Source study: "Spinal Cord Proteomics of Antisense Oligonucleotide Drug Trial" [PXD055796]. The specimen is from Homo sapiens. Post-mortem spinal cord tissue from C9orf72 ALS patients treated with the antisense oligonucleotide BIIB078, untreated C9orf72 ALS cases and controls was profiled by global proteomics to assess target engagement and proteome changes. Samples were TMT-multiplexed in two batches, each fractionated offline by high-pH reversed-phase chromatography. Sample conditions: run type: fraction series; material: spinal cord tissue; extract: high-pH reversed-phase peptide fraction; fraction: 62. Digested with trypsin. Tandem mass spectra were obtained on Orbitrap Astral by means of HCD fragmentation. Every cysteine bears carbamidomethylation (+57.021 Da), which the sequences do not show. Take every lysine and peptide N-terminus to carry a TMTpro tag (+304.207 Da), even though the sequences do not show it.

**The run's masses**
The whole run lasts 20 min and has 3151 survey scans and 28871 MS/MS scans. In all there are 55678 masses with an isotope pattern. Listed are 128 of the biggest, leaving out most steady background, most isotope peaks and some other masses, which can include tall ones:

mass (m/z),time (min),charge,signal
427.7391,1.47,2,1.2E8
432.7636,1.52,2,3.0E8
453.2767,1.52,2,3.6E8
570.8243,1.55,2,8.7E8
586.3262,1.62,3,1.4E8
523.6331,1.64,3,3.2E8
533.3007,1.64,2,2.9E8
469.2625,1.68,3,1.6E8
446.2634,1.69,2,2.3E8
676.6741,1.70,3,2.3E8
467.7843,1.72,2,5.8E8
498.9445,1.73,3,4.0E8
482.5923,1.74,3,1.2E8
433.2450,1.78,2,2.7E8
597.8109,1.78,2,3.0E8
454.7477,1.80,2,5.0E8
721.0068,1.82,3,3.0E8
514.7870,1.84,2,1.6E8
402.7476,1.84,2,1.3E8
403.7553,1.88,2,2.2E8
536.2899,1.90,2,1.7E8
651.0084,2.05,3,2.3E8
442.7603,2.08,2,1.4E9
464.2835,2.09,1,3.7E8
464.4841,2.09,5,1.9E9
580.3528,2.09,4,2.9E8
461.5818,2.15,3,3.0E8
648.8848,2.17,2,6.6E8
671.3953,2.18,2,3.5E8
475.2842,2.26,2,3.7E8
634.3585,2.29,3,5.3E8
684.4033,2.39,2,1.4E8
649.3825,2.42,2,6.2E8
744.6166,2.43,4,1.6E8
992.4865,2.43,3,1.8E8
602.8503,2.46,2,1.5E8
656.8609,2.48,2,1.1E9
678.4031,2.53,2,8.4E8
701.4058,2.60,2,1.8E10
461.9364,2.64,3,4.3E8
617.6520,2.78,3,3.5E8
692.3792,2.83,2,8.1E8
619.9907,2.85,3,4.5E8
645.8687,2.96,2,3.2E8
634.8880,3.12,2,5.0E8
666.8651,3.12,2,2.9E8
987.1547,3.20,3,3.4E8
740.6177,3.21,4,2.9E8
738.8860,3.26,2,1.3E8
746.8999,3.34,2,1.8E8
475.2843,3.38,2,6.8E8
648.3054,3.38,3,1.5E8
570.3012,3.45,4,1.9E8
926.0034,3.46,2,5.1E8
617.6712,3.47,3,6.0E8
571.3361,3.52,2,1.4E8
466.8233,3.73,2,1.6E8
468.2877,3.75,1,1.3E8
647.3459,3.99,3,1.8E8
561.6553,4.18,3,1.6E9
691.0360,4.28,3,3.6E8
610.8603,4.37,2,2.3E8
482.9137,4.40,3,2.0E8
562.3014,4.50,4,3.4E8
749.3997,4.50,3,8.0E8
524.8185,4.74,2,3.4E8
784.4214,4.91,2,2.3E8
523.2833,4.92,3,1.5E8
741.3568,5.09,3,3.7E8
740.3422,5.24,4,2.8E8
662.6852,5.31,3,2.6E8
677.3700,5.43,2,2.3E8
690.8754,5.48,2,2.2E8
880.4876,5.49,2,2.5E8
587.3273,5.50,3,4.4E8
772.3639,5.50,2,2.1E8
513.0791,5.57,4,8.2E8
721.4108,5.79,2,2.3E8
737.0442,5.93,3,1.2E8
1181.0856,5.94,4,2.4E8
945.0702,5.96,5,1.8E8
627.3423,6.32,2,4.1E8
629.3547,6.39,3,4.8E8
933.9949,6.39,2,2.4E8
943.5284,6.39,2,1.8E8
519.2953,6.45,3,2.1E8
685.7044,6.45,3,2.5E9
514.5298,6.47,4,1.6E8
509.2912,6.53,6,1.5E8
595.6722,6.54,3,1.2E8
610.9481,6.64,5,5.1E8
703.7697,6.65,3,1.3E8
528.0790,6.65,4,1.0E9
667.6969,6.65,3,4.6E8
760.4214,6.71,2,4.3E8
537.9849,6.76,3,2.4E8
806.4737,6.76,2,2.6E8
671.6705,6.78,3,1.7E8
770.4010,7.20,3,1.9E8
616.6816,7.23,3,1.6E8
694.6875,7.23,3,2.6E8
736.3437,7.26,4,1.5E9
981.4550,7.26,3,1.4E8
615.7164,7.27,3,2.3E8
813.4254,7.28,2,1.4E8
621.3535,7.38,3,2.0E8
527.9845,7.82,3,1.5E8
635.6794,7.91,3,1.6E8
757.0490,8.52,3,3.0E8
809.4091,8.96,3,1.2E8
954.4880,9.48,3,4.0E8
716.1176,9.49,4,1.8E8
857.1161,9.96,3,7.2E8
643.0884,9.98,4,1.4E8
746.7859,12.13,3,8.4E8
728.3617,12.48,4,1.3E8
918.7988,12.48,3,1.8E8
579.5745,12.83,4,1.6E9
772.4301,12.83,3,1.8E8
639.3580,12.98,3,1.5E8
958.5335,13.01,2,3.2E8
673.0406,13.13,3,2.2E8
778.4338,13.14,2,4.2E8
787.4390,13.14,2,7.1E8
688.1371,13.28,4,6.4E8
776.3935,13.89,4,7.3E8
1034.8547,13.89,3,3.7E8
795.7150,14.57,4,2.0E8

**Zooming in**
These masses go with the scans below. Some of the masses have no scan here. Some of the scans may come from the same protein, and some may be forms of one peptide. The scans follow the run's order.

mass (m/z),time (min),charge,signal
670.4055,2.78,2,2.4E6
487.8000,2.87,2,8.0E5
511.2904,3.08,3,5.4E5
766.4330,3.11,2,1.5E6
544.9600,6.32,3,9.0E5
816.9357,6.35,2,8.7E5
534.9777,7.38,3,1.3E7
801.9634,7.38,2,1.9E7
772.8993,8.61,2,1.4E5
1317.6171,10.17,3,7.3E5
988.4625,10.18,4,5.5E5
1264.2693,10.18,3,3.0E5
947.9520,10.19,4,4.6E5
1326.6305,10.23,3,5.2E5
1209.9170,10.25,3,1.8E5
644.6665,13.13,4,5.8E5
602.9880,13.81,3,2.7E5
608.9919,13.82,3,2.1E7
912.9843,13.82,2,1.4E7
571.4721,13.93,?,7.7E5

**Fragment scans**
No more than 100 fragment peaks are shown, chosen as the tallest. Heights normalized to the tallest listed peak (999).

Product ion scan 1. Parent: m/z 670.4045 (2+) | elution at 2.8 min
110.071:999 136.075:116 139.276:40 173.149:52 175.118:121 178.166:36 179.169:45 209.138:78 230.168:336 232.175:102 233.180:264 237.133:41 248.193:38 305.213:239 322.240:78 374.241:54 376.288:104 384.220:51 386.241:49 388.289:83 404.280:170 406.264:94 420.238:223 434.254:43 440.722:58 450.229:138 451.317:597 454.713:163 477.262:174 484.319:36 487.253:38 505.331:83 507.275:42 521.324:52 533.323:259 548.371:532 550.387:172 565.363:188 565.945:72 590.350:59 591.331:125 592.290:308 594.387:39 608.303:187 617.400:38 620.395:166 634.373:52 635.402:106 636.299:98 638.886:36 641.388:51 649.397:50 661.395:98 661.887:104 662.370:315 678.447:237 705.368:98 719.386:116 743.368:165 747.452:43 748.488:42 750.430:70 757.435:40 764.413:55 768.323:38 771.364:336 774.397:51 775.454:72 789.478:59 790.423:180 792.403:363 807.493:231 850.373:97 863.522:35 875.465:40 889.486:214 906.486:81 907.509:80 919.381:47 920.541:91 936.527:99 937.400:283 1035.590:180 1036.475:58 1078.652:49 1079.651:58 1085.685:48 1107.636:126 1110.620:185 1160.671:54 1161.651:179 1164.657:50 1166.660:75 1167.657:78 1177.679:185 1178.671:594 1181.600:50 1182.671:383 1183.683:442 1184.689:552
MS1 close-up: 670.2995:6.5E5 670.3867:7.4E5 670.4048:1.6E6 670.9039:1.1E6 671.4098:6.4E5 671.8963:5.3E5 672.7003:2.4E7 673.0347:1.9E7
Fragment matches:
- y1, 451.317
- b3, 662.370
- b2, 533.323
- intact tag, 305.213
- y4, 678.447
- y5, 807.493
- b6, 889.486
- b5, 790.423
- y2, 550.387
- b1, 404.280
- b4, 719.386
- precursor-NH3++, 661.887
- a1, 376.288
- y6, 936.527
- precursor-H2O++, 661.395
- a2, 505.331
- y5-H2O, 789.478
- a3, 634.373
Proposed sequence: VEEGAVK [very strong]
From: Glycogen phosphorylase, muscle form (PYGM, P11217)

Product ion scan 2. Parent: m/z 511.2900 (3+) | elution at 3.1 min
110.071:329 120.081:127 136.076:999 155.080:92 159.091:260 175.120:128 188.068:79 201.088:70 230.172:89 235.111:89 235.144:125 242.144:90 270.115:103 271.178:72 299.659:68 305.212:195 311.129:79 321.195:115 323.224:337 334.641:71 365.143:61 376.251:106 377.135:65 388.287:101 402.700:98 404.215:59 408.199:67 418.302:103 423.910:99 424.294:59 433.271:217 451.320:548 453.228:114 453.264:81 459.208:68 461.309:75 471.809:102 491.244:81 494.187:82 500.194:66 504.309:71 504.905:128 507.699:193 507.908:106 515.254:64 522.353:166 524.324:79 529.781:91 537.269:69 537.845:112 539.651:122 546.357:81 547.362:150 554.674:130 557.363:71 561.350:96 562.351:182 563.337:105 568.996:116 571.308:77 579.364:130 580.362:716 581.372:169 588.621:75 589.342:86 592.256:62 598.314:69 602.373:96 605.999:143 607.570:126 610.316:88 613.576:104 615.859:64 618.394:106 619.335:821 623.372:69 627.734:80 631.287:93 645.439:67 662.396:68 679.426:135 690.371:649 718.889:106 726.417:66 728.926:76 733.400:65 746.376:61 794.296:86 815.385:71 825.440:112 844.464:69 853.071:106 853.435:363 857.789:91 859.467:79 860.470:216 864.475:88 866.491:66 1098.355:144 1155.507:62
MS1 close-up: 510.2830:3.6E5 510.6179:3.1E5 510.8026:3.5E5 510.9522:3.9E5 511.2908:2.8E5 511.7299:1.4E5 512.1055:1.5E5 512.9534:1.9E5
Fragment matches:
- Imm-Y, 136.076
- b3, 619.335
- y2, 580.362
- b4, 690.371
- y1, 451.320
- b5, 853.435
- b1, 433.271
- intact tag, 305.212
- y2-H2O, 562.351
- y3, 679.426
- a5, 825.440
- y2-NH3, 563.337
- b2, 504.309
- y3-NH3, 662.396
Proposed sequence: QADAYVEK [very strong]
From: Secretogranin-3 (SCG3, Q8WXD2)

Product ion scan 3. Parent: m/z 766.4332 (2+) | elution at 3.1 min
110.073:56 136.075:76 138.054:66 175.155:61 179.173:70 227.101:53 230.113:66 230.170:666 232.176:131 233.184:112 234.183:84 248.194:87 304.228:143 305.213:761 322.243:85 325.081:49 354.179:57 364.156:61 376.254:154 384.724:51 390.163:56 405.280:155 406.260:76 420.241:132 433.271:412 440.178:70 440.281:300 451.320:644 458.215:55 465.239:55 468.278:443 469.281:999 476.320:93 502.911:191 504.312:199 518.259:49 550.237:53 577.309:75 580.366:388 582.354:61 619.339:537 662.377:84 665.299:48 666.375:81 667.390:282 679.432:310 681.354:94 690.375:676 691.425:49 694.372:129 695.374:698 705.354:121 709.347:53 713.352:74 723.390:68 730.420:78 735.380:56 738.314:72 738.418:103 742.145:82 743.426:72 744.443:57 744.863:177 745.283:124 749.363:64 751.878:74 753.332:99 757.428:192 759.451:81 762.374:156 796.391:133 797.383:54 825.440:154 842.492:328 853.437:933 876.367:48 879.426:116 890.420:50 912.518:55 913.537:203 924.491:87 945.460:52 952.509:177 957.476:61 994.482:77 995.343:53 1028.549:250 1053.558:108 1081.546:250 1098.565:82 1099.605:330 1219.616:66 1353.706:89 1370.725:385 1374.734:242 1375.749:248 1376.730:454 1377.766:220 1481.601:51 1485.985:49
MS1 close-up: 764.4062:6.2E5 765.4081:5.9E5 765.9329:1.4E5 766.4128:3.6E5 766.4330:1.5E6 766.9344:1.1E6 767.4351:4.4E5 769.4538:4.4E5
The same neutral mass as scan 2, in a different charge state and at about the same time. The peaks in common include that scan's b1, b2, b3, b4, b5, y1, y2 and y3.
Fragment matches:
- b5, 853.437
- intact tag, 305.213
- b4, 690.375
- y1, 451.320
- b3, 619.339
- b1, 433.271
- y2, 580.366
- y7, 1099.605
- y4, 842.492
- y3, 679.432
- b7, 1081.546
- y6, 1028.549
- y5, 913.537
- b2, 504.312
- precursor-H2O++, 757.428
- b6, 952.509
- a1, 405.280
- a5, 825.440
- a7, 1053.558
- a2, 476.320
- a4, 662.377
- Imm-Y, 136.075
Proposed sequence: QADAYVEK [very strong]
From: Secretogranin-3 (SCG3, Q8WXD2)

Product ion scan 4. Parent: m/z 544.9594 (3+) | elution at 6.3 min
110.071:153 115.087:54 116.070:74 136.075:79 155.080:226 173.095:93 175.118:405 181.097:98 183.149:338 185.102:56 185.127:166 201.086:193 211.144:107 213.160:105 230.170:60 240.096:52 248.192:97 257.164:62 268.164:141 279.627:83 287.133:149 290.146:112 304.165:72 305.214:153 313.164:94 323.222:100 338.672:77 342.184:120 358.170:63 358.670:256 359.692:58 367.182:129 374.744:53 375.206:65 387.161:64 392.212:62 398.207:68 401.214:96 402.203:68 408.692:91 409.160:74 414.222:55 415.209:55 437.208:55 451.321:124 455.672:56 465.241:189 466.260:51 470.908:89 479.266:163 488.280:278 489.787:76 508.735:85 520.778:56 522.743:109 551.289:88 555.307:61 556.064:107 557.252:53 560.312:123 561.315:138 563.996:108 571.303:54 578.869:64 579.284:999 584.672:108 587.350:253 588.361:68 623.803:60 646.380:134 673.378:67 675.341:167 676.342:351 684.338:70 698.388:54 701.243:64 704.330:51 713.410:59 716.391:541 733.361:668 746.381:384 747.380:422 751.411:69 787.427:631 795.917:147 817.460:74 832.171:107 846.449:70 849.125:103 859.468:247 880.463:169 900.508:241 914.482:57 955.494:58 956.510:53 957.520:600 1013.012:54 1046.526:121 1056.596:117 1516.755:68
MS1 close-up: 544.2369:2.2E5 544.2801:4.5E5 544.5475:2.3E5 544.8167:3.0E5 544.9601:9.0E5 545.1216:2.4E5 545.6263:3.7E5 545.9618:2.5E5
Fragment matches:
- b2, 579.284
- b4, 733.361
- y7, 787.427
- y9, 957.520
- y6, 716.391
- y1, 175.118
- b3, 676.342
- y4, 488.280
- y5, 587.350
- y8, 900.508
- int PG, 155.080
- int AE, 201.086
- b1, 465.241
- int LA, 185.127
- y9++, 479.266
- intact tag, 305.214
- y2-NH3, 287.133
- int PGL, 268.164
- b7, 1046.526
- int VI, 213.160
- a2, 551.289
- y2, 304.165
- b5, 846.449
- y3, 375.206
- y3-NH3, 358.170
- y6-H2O, 698.388
Proposed sequence: CNPGLAEVIAER [very strong]
From: Glycogen phosphorylase, muscle form (PYGM, P11217)

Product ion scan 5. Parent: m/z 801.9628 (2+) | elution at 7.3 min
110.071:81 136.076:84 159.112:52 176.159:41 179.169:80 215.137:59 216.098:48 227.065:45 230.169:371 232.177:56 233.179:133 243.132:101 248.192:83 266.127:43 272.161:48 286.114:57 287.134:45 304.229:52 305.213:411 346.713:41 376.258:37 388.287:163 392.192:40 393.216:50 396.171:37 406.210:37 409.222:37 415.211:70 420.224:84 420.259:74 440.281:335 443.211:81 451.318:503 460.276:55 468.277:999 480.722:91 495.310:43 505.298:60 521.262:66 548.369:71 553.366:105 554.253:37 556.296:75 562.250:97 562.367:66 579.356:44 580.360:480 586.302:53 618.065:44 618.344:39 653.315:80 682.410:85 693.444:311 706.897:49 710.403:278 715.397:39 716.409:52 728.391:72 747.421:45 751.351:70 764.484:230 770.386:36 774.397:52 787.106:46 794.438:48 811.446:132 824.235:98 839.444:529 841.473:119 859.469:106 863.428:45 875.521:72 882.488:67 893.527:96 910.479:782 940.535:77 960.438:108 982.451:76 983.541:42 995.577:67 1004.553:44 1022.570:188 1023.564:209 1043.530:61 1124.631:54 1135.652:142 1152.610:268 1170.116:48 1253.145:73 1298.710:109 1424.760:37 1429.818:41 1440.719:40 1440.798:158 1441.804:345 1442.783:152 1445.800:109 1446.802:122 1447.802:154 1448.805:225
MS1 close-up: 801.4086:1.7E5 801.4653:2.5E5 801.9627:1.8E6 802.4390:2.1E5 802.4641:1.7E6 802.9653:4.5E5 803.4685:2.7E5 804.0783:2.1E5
Fragment matches:
- b1, 468.277
- b5, 910.479
- b4, 839.444
- y1, 451.318
- y2, 580.360
- intact tag, 305.213
- a1, 440.281
- y3, 693.444
- b3, 710.403
- b7, 1152.610
- y4, 764.484
- b6, 1023.564
- y6, 1022.570
- y7, 1135.652
- a4, 811.446
- a2, 553.366
- int IE, 243.132
- y5, 893.527
- a3, 682.410
- Imm-Y, 136.076
- int IEEA, 443.211
- y5-H2O, 875.521
- a5, 882.488
- a6, 995.577
- int IE-CO, 215.137
- y6-H2O, 1004.553
Proposed sequence: YIEEAIEK [very strong]
From: Glutamine synthetase (GLUL, P15104)

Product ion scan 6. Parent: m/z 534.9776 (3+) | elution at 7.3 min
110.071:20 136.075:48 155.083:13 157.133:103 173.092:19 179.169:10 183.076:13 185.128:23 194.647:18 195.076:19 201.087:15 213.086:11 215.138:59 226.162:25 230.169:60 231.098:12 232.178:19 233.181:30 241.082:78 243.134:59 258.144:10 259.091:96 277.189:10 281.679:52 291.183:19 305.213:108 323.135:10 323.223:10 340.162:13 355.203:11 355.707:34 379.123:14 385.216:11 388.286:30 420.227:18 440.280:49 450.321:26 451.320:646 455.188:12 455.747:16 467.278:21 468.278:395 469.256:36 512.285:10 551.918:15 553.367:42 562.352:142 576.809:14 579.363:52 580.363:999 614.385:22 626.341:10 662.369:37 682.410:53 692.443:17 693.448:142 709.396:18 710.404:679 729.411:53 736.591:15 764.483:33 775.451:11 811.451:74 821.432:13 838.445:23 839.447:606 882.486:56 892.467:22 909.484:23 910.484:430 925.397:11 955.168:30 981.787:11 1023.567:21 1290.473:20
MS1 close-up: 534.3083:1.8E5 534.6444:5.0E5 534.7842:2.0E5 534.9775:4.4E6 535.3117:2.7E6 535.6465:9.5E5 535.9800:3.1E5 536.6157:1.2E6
Same neutral mass as scan 5, at another charge and at about the same time. Shared peaks include that scan's b3, b4, b5, b6, y1, y2, y3 and y4.
Fragment matches:
- y2, 580.363
- b3, 710.404
- y1, 451.320
- b4, 839.447
- b5, 910.484
- b1, 468.278
- y2-H2O, 562.352
- y3, 693.448
- intact tag, 305.213
- int AI-CO, 157.133
- int EE, 259.091
- int EE-H2O, 241.082
- a4, 811.451
- int IE, 243.134
- int IE-CO, 215.138
- a5, 882.486
- a3, 682.410
- y2-H2O++, 281.679
- a1, 440.280
- Imm-Y, 136.075
- a2, 553.367
- y4, 764.483
- y1++, 226.162
- int AI, 185.128
- b5-H2O, 892.467
- b6, 1023.567
- int EA-CO, 173.092
- int EA, 201.087
- int EA-H2O, 183.076
- b4-H2O, 821.432
- int EE-CO, 231.098
Proposed sequence: YIEEAIEK [very strong]
From: Glutamine synthetase (GLUL, P15104)

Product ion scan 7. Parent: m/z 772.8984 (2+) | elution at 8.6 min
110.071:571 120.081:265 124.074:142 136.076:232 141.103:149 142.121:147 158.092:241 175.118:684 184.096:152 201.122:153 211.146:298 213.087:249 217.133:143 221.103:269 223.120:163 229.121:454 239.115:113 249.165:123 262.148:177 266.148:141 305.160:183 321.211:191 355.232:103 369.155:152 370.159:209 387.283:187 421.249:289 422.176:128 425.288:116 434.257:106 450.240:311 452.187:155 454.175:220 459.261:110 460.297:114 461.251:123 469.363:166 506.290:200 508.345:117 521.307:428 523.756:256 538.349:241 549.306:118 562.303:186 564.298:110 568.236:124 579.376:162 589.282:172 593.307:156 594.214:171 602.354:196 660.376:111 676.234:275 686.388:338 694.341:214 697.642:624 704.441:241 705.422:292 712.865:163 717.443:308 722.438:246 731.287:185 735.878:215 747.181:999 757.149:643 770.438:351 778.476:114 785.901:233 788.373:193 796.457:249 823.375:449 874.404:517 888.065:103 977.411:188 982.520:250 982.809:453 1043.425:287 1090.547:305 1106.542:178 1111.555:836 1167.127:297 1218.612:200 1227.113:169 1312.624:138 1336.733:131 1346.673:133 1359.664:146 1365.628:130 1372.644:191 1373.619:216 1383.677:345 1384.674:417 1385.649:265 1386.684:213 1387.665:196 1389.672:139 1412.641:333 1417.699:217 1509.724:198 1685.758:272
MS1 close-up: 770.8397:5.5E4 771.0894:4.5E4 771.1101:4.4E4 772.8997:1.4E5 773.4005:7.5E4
Fragment matches:
- y9, 1111.555
- y1, 175.118
- b4, 823.375
- y3, 421.249
- Imm-F, 120.081
- y8, 982.520
- y1-NH3, 158.092
- b3, 694.341
- y2-NH3, 305.160
- b7-H2O, 1106.542
- b1, 434.257
Proposed sequence: EEMETLSVFR [very strong]
From: RNA-binding region-containing protein 3 (RNPC3, Q96LT9)

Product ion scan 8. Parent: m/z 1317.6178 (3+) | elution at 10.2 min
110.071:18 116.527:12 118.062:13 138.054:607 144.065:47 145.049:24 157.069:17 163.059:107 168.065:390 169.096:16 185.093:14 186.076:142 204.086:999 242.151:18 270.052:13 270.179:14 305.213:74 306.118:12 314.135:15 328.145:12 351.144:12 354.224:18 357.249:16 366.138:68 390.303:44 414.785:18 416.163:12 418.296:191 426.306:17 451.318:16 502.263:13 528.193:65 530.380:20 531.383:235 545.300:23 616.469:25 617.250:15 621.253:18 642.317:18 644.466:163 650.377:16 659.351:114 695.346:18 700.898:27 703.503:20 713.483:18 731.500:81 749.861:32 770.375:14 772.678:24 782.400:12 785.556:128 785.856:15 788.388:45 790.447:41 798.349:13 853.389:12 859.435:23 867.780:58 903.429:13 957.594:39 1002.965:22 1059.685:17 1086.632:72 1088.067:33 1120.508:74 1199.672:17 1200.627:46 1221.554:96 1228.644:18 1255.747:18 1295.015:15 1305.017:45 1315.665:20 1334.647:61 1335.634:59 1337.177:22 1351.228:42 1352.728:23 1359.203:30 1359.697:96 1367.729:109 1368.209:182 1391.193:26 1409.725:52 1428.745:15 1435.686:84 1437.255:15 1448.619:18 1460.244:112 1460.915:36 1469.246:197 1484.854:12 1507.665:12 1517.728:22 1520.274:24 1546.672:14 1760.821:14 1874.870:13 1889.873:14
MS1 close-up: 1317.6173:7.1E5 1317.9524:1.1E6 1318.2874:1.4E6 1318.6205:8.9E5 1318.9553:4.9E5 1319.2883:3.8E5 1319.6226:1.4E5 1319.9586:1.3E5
Fragment matches:
- oxonium HexNAc, 204.086
- oxonium HexNAc fragment, 138.054
- oxonium HexNAc-2H2O, 168.065
- b2, 531.383
- Y1++, 1469.246
- b1, 418.296
- b3, 644.466
- oxonium HexNAc-H2O, 186.076
- y5, 659.351
- Y0++, 1367.729
- y10, 1221.554
- y12, 1435.686
- b4, 731.500
- y9, 1120.508
- intact tag, 305.213
- b7, 1086.632
- oxonium HexHexNAc, 366.138
- oxonium Hex2HexNAc, 528.193
- y11, 1334.647
- oxonium HexNAc fragment, 144.065
- y6, 788.388
- a1, 390.303
- b6, 957.594
- a3, 616.469
- y7, 859.435
- y4, 545.300
- y13-NH3, 1517.728
- a4, 703.503
- b4-H2O, 713.483
- y5-NH3, 642.317
- int QL, 242.151
- int SPE, 314.135
- int SP, 185.093
- y6-H2O, 770.375
- y16-NH3, 1889.873
- y15-NH3, 1760.821
Proposed sequence: IIISPEEN[Glycan:HexNAc2Hex5]VTLTCTAENQLER [strong]
From: CD166 antigen (ALCAM, Q13740)

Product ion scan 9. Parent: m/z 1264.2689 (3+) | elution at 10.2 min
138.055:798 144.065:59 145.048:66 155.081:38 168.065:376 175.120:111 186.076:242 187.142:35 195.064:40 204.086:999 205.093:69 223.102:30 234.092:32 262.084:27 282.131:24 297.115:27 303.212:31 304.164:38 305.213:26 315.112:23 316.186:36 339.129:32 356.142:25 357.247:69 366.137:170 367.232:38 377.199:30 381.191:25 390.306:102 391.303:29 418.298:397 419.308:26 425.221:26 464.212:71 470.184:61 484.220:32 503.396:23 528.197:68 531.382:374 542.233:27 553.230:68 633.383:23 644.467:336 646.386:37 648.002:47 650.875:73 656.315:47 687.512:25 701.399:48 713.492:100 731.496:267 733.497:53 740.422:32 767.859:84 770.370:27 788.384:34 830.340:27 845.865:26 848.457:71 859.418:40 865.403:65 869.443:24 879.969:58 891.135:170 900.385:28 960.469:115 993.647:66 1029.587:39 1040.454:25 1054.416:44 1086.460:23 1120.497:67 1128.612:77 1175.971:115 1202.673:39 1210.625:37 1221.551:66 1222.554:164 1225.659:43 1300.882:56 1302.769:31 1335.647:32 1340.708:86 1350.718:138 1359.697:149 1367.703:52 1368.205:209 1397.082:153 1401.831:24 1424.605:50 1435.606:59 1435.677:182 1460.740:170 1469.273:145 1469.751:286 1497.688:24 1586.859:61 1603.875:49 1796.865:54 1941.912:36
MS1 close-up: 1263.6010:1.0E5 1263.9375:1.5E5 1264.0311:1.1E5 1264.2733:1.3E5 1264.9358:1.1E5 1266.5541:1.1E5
Fragment matches:
- oxonium HexNAc, 204.086
- oxonium HexNAc fragment, 138.055
- b1, 418.298
- oxonium HexNAc-2H2O, 168.065
- b2, 531.382
- b3, 644.467
- b4, 731.496
- oxonium HexNAc-H2O, 186.076
- Y0++ 13C, 1368.205
- y12, 1435.677
- oxonium HexHexNAc, 366.137
- y10 13C, 1222.554
- Y1++, 1469.273
- y8, 960.469
- y1, 175.120
- a1, 390.306
- b4-H2O, 713.492
- oxonium Hex2HexNAc, 528.197
- y9, 1120.497
- y10, 1221.551
- int PEEN, 470.184
- oxonium HexNAc fragment, 144.065
- Y0++, 1367.703
- y7, 859.418
- y2, 304.164
- int TLT, 316.186
- y6, 788.384
- int TC-CO, 234.092
- y6-H2O, 770.370
- int TC, 262.084
- intact tag, 305.213
- int PEE, 356.142
- a2, 503.396
Proposed sequence: IIISPEEN[Glycan:HexNAc2Hex4]VTLTCTAENQLER selected as M+2 [strong]
From: CD166 antigen (ALCAM, Q13740)

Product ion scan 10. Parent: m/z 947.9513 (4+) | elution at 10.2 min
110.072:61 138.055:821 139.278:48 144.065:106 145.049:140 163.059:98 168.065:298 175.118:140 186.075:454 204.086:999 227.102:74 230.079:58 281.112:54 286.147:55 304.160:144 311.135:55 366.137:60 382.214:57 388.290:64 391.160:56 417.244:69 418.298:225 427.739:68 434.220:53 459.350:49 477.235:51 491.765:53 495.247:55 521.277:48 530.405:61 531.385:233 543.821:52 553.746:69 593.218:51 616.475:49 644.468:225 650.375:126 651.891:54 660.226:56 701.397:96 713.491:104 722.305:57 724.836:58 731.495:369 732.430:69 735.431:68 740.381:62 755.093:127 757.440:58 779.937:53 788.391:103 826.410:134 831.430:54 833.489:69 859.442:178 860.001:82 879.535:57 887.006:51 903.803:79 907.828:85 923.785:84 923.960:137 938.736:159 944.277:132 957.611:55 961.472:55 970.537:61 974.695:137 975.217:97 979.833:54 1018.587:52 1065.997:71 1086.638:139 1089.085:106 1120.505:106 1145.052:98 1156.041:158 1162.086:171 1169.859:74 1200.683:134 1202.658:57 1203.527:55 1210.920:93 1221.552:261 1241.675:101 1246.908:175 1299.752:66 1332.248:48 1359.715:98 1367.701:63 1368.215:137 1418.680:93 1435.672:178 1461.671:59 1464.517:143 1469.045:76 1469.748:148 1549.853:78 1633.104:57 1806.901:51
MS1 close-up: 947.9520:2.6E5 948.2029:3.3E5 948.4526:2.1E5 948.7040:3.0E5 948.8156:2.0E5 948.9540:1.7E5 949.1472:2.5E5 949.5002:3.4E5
Fragment matches:
- oxonium HexNAc, 204.086
- oxonium HexNAc fragment, 138.055
- oxonium HexNAc-H2O, 186.075
- b4, 731.495
- oxonium HexNAc-2H2O, 168.065
- y10, 1221.552
- b2, 531.385
- b3, 644.468
- b1, 418.298
- y7, 859.442
- y12, 1435.672
- y2, 304.160
- y1, 175.118
- b7, 1086.638
- b8, 1200.683
- Y3++++, 826.410
- y9, 1120.505
- oxonium HexNAc fragment, 144.065
- b4-H2O, 713.491
- y6, 788.391
- y12-NH3, 1418.680
- int PE, 227.102
- y3, 417.244
- b9, 1299.752
- Y0++, 1367.701
- oxonium HexHexNAc, 366.137
- b6, 957.611
- y2-H2O, 286.147
- y10-H2O, 1203.527
- Y1+++, 979.833
- a3, 616.475
Proposed sequence: IIISPEEN[Glycan:HexNAc2Hex4]VTLTCTAENQLER [strong]
From: CD166 antigen (ALCAM, Q13740)

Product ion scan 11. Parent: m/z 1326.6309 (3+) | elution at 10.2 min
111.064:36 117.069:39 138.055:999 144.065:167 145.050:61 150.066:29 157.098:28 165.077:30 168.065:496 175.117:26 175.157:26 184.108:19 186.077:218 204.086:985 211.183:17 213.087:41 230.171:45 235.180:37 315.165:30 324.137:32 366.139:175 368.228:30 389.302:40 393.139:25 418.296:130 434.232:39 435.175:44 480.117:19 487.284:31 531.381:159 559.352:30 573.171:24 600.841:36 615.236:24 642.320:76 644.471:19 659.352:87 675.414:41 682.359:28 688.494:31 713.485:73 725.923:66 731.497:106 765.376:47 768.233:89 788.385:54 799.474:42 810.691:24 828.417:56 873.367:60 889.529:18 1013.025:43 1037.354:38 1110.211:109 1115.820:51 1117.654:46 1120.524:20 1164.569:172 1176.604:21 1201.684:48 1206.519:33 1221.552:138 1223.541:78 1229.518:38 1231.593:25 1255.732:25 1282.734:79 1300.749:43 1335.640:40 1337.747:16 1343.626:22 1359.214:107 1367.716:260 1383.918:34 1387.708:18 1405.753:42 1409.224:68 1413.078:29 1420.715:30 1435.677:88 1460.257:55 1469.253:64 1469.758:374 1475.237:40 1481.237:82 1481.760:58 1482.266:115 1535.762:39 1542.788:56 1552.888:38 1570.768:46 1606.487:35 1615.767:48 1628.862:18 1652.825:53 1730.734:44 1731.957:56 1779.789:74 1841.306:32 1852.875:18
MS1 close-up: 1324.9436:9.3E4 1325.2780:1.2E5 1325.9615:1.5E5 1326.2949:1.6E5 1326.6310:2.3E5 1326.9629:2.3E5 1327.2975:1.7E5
Fragment matches:
- oxonium HexNAc fragment, 138.055
- oxonium HexNAc, 204.086
- oxonium HexNAc-2H2O, 168.065
- Y0++, 1367.716
- oxonium HexNAc-H2O, 186.077
- oxonium HexHexNAc, 366.139
- oxonium HexNAc fragment, 144.065
- b2, 531.381
- y10, 1221.552
- b1, 418.296
- b4, 731.497
- y12, 1435.677
- y5, 659.352
- b9-NH3, 1282.734
- y5-NH3, 642.320
- b4-H2O, 713.485
- Y1++, 1469.253
- y6, 788.385
- Y2++, 1570.768
- int NVT, 315.165
- y1, 175.117
- y9, 1120.524
- b3, 644.471
Proposed sequence: IIISPEENVTLTCTAENQLER with an N-glycan of about 1241 Da, composition not settled, taking the precursor as the M+2 isotope peak [strong]
From: CD166 antigen (ALCAM, Q13740)

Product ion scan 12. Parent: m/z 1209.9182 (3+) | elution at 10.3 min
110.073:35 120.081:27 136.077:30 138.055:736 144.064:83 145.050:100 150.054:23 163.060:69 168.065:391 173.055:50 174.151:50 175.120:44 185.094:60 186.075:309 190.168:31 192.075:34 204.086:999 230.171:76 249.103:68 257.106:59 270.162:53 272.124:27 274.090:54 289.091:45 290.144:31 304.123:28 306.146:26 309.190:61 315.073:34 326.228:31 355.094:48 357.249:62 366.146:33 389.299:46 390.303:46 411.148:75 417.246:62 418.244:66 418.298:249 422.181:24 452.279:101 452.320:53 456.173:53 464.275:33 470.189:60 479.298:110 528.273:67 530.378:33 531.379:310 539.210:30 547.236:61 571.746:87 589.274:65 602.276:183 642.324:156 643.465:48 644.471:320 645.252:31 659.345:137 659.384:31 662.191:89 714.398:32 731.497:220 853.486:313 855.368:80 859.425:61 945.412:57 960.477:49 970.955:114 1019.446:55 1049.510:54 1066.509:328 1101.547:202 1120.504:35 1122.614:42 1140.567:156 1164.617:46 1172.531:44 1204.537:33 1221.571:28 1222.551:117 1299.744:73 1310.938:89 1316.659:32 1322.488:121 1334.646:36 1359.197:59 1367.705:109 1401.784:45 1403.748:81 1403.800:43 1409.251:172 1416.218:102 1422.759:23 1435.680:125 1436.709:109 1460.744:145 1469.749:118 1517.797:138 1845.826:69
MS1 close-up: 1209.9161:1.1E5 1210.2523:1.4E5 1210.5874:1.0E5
Fragment matches:
- oxonium HexNAc, 204.086
- oxonium HexNAc fragment, 138.055
- oxonium HexNAc-2H2O, 168.065
- b3, 644.471
- b2, 531.379
- oxonium HexNAc-H2O, 186.075
- b1, 418.298
- b4, 731.497
- Y3+++, 1101.547
- y10-H2O++, 602.276
- y5-NH3, 642.324
- y5, 659.345
- y12, 1435.680
- Y0++, 1367.705
- oxonium HexNAc fragment, 144.064
- b9, 1299.744
- y4-NH3, 528.273
- y3, 417.246
- y7, 859.425
- int PEEN, 470.189
- y8, 960.477
- a1, 390.303
- y1, 175.120
- y11, 1334.646
- y9, 1120.504
- y10-NH3, 1204.537
- oxonium HexHexNAc, 366.146
- y10, 1221.571
Proposed sequence: IIISPEEN[Glycan:HexNAc2Hex3]VTLTCTAENQLER selected as M+1 [strong]
From: CD166 antigen (ALCAM, Q13740)

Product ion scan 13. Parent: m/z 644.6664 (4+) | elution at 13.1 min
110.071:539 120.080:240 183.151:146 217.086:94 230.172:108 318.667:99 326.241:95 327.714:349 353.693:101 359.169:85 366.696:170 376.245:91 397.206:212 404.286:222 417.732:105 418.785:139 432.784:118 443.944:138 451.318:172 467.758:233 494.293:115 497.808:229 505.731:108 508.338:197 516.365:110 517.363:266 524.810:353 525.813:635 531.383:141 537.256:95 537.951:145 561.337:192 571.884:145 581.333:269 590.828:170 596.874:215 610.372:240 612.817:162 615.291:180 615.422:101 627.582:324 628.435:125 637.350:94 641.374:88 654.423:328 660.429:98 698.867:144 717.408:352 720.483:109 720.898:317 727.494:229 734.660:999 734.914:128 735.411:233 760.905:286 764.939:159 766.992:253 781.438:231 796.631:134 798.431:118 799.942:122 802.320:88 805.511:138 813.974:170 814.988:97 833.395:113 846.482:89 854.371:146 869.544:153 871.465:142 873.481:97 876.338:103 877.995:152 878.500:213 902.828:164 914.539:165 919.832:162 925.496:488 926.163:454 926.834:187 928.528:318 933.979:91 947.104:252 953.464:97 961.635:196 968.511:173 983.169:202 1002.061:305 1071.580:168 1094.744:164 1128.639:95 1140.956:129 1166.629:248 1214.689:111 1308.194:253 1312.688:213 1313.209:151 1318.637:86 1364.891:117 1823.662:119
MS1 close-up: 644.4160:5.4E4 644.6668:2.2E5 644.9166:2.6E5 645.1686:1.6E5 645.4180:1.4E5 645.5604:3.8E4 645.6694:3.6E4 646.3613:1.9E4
Fragment matches:
- b7++, 525.813
- Imm-H, 110.071
- b3++, 327.714
- b3, 654.423
- b2, 517.363
- Imm-F, 120.080
- b1, 404.286
- y12++, 961.635
- b8++, 561.337
- y1, 451.318
- b5++, 432.784
- b4++, 376.245
Proposed sequence: VLHPLEGAVVIIFKK [very strong]
From: CD166 antigen (ALCAM, Q13740)

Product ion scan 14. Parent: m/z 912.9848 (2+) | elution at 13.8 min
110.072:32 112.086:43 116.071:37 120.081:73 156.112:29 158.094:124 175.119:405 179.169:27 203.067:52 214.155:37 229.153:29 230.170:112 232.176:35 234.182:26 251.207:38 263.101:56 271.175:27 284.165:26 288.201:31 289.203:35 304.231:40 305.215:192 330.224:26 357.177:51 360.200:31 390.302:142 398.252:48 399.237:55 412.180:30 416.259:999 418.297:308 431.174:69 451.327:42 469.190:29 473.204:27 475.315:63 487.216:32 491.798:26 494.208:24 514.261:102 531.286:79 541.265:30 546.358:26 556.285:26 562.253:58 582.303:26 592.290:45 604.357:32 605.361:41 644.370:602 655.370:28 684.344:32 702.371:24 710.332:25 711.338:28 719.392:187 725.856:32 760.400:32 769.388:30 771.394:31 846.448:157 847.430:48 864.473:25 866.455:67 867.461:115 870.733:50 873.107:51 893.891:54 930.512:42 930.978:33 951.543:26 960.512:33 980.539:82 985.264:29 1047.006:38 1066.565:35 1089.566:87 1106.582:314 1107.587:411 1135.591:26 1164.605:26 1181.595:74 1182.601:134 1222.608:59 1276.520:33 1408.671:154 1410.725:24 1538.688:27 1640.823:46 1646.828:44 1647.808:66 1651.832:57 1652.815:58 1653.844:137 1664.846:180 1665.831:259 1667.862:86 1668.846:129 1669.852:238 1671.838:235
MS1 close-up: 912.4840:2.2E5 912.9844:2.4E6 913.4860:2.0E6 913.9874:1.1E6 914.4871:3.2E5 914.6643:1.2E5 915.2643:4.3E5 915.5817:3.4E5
Fragment matches:
- y3, 416.259
- y5, 644.370
- y9 13C, 1107.587
- y1, 175.119
- y9, 1106.582
- b1, 418.297
- intact tag, 305.215
- b4, 719.392
- a1, 390.302
- y1-NH3, 158.094
- y4-NH3, 514.261
- y9-NH3, 1089.566
- y4, 531.286
- b8, 1181.595
- Imm-F, 120.081
- int SDLD, 431.174
- b5, 866.455
- b2, 475.315
- int DF, 263.101
- y3-NH3, 399.237
- int SD, 203.067
- int LDQ, 357.177
- y3-H2O, 398.252
- Imm-R-NH3, 112.086
- b7, 1066.565
- b3, 604.357
- y2, 288.201
- y2-NH3, 271.175
Proposed sequence: IGEDFISDLDQLR [very strong]
From: Glycogen phosphorylase, muscle form (PYGM, P11217)

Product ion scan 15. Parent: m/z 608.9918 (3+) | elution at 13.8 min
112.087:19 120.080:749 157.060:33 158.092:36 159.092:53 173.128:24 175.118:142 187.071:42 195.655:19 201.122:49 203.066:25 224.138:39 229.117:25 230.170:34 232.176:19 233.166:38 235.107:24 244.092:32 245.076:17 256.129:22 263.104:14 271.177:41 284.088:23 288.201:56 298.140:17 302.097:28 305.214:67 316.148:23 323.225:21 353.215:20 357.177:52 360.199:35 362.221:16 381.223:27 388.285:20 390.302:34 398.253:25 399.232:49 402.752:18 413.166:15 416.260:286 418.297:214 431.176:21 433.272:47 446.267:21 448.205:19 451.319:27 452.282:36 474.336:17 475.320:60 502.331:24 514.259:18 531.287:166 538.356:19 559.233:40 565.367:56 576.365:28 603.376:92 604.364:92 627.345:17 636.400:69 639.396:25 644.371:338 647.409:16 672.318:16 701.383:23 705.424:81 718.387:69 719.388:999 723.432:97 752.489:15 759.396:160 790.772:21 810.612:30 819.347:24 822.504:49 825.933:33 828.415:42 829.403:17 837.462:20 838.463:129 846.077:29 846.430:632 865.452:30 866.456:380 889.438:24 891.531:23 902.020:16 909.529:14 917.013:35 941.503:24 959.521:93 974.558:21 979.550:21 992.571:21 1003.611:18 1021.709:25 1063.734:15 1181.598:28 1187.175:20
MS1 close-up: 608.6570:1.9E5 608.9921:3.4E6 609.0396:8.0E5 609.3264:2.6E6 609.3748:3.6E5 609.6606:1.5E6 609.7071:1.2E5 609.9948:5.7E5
The same neutral mass as scan 14, in a different charge state and at about the same time. Recurring here: scan 14's b4, b5, b8, y1, y2, y3, y4 and y5.
Fragment matches:
- b4, 719.388
- Imm-F, 120.080
- y7, 846.430
- b5, 866.456
- y5, 644.371
- y3, 416.260
- b1, 418.297
- y4, 531.287
- y6, 759.396
- y1, 175.118
- a5, 838.463
- y8, 959.521
- b3, 604.364
- intact tag, 305.214
- b2, 475.320
- y2, 288.201
- int LDQ, 357.177
- int IS, 201.122
- y3-NH3, 399.232
- int GE, 187.071
- y7-H2O, 828.415
- y2-NH3, 271.177
- y1-NH3, 158.092
- a1, 390.302
- int DQ, 244.092
- int GED, 302.097
- a3, 576.365
- b8, 1181.598
- int DL, 229.117
- y3-H2O, 398.253
- int SD, 203.066
- int IS-CO, 173.128
- int DF-CO, 235.107
- y8-H2O, 941.503
- int ISD, 316.148
- int GED-H2O, 284.088
- b4-H2O, 701.383
- int SDLD, 431.176
- Imm-R-NH3, 112.087
- y4-NH3, 514.259
- y5-NH3, 627.345
- int ISD-H2O, 298.140
- int ED, 245.076
- y7-NH3, 829.403
- int DF, 263.104
Proposed sequence: IGEDFISDLDQLR [very strong]
From: Glycogen phosphorylase, muscle form (PYGM, P11217)

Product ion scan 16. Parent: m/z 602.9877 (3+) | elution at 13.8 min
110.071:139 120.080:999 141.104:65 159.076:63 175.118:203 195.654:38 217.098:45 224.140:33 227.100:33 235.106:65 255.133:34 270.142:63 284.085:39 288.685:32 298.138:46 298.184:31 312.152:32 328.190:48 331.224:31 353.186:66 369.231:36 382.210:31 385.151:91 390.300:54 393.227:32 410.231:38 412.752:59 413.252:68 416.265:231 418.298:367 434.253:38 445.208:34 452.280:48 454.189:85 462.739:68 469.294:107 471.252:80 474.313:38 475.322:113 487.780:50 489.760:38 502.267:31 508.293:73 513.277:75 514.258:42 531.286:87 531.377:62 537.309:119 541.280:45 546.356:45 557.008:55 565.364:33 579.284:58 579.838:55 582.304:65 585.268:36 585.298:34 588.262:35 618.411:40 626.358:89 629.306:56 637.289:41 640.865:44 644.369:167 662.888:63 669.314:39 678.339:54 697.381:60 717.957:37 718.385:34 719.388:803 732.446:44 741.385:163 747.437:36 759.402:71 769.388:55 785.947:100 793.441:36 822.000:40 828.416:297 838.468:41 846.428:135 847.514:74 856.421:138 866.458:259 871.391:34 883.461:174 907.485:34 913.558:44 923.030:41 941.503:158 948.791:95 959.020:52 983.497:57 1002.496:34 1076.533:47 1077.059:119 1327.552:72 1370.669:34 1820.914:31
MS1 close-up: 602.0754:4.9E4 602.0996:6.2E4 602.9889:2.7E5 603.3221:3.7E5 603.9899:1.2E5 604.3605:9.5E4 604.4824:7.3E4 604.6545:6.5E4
Compared with scan 15, the neutral mass is about 18.01 Da lighter. Shared peaks include that scan's b1, b2, b4, b5, y1, y3, y4 and y5. Moved by the same mass: that scan's y6 to 741.385, y7 to 828.416, y8 to 941.503.
Fragment matches:
- Imm-F, 120.080
- b4, 719.388
- b1, 418.298
- y7, 828.416
- b5, 866.458
- y3, 416.265
- y1, 175.118
- y5, 644.369
- y6, 741.385
- y8, 941.503
- b2, 475.322
- y5-H2O, 626.358
- y4, 531.286
- int D[Dehydrated]LDQ, 454.189
- y8++, 471.252
- y4-H2O, 513.277
- y8-NH3++, 462.739
- a1, 390.300
- int ISD[Dehydrated], 298.138
- y4-NH3, 514.258
- int FISD[Dehydrated], 445.208
Proposed sequence: IGEDFISD[Dehydrated]LDQLR [weak]; IGEDFIS[Dehydrated]DLDQLR [very weak]
From: Glycogen phosphorylase, muscle form (PYGM, P11217)

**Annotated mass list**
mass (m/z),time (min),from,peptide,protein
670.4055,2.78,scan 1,VEEGAVK,PYGM
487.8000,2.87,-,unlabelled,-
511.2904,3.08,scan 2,QADAYVEK,SCG3
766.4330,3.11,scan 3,QADAYVEK,SCG3
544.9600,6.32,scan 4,CNPGLAEVIAER,PYGM
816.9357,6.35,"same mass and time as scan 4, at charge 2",CNPGLAEVIAER,PYGM
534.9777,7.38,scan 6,YIEEAIEK,GLUL
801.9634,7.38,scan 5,YIEEAIEK,GLUL
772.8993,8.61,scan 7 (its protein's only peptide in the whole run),EEMETLSVFR,RNPC3 (rests on one peptide)
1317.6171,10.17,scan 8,IIISPEEN[Glycan:HexNAc2Hex5]VTLTCTAENQLER,ALCAM
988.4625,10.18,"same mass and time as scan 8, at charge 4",IIISPEEN[Glycan:HexNAc2Hex5]VTLTCTAENQLER,ALCAM
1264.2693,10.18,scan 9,IIISPEEN[Glycan:HexNAc2Hex4]VTLTCTAENQLER selected as M+2,ALCAM
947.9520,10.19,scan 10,IIISPEEN[Glycan:HexNAc2Hex4]VTLTCTAENQLER,ALCAM
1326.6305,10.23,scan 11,"IIISPEENVTLTCTAENQLER carrying about 1241 Da of N-glycan of unsettled composition, taking the precursor as the M+2 isotope peak",ALCAM
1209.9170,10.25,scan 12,IIISPEEN[Glycan:HexNAc2Hex3]VTLTCTAENQLER selected as M+1,ALCAM
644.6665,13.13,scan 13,VLHPLEGAVVIIFKK,ALCAM
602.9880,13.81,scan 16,IGEDFISD[Dehydrated]LDQLR (site uncertain),PYGM
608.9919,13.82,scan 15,IGEDFISDLDQLR,PYGM
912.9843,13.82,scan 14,IGEDFISDLDQLR,PYGM
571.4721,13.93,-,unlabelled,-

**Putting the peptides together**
- Scans 1, 4, 14, 15 and 16: 3 peptides of Glycogen phosphorylase, muscle form (PYGM, P11217). These scans cover residues 432-438 and 496-520 of its 842 residues.
- Scans 8, 9, 10, 11, 12 and 13: 2 peptides of CD166 antigen (ALCAM, Q13740). These scans cover residues 176-190 and 473-493 of its 583 residues.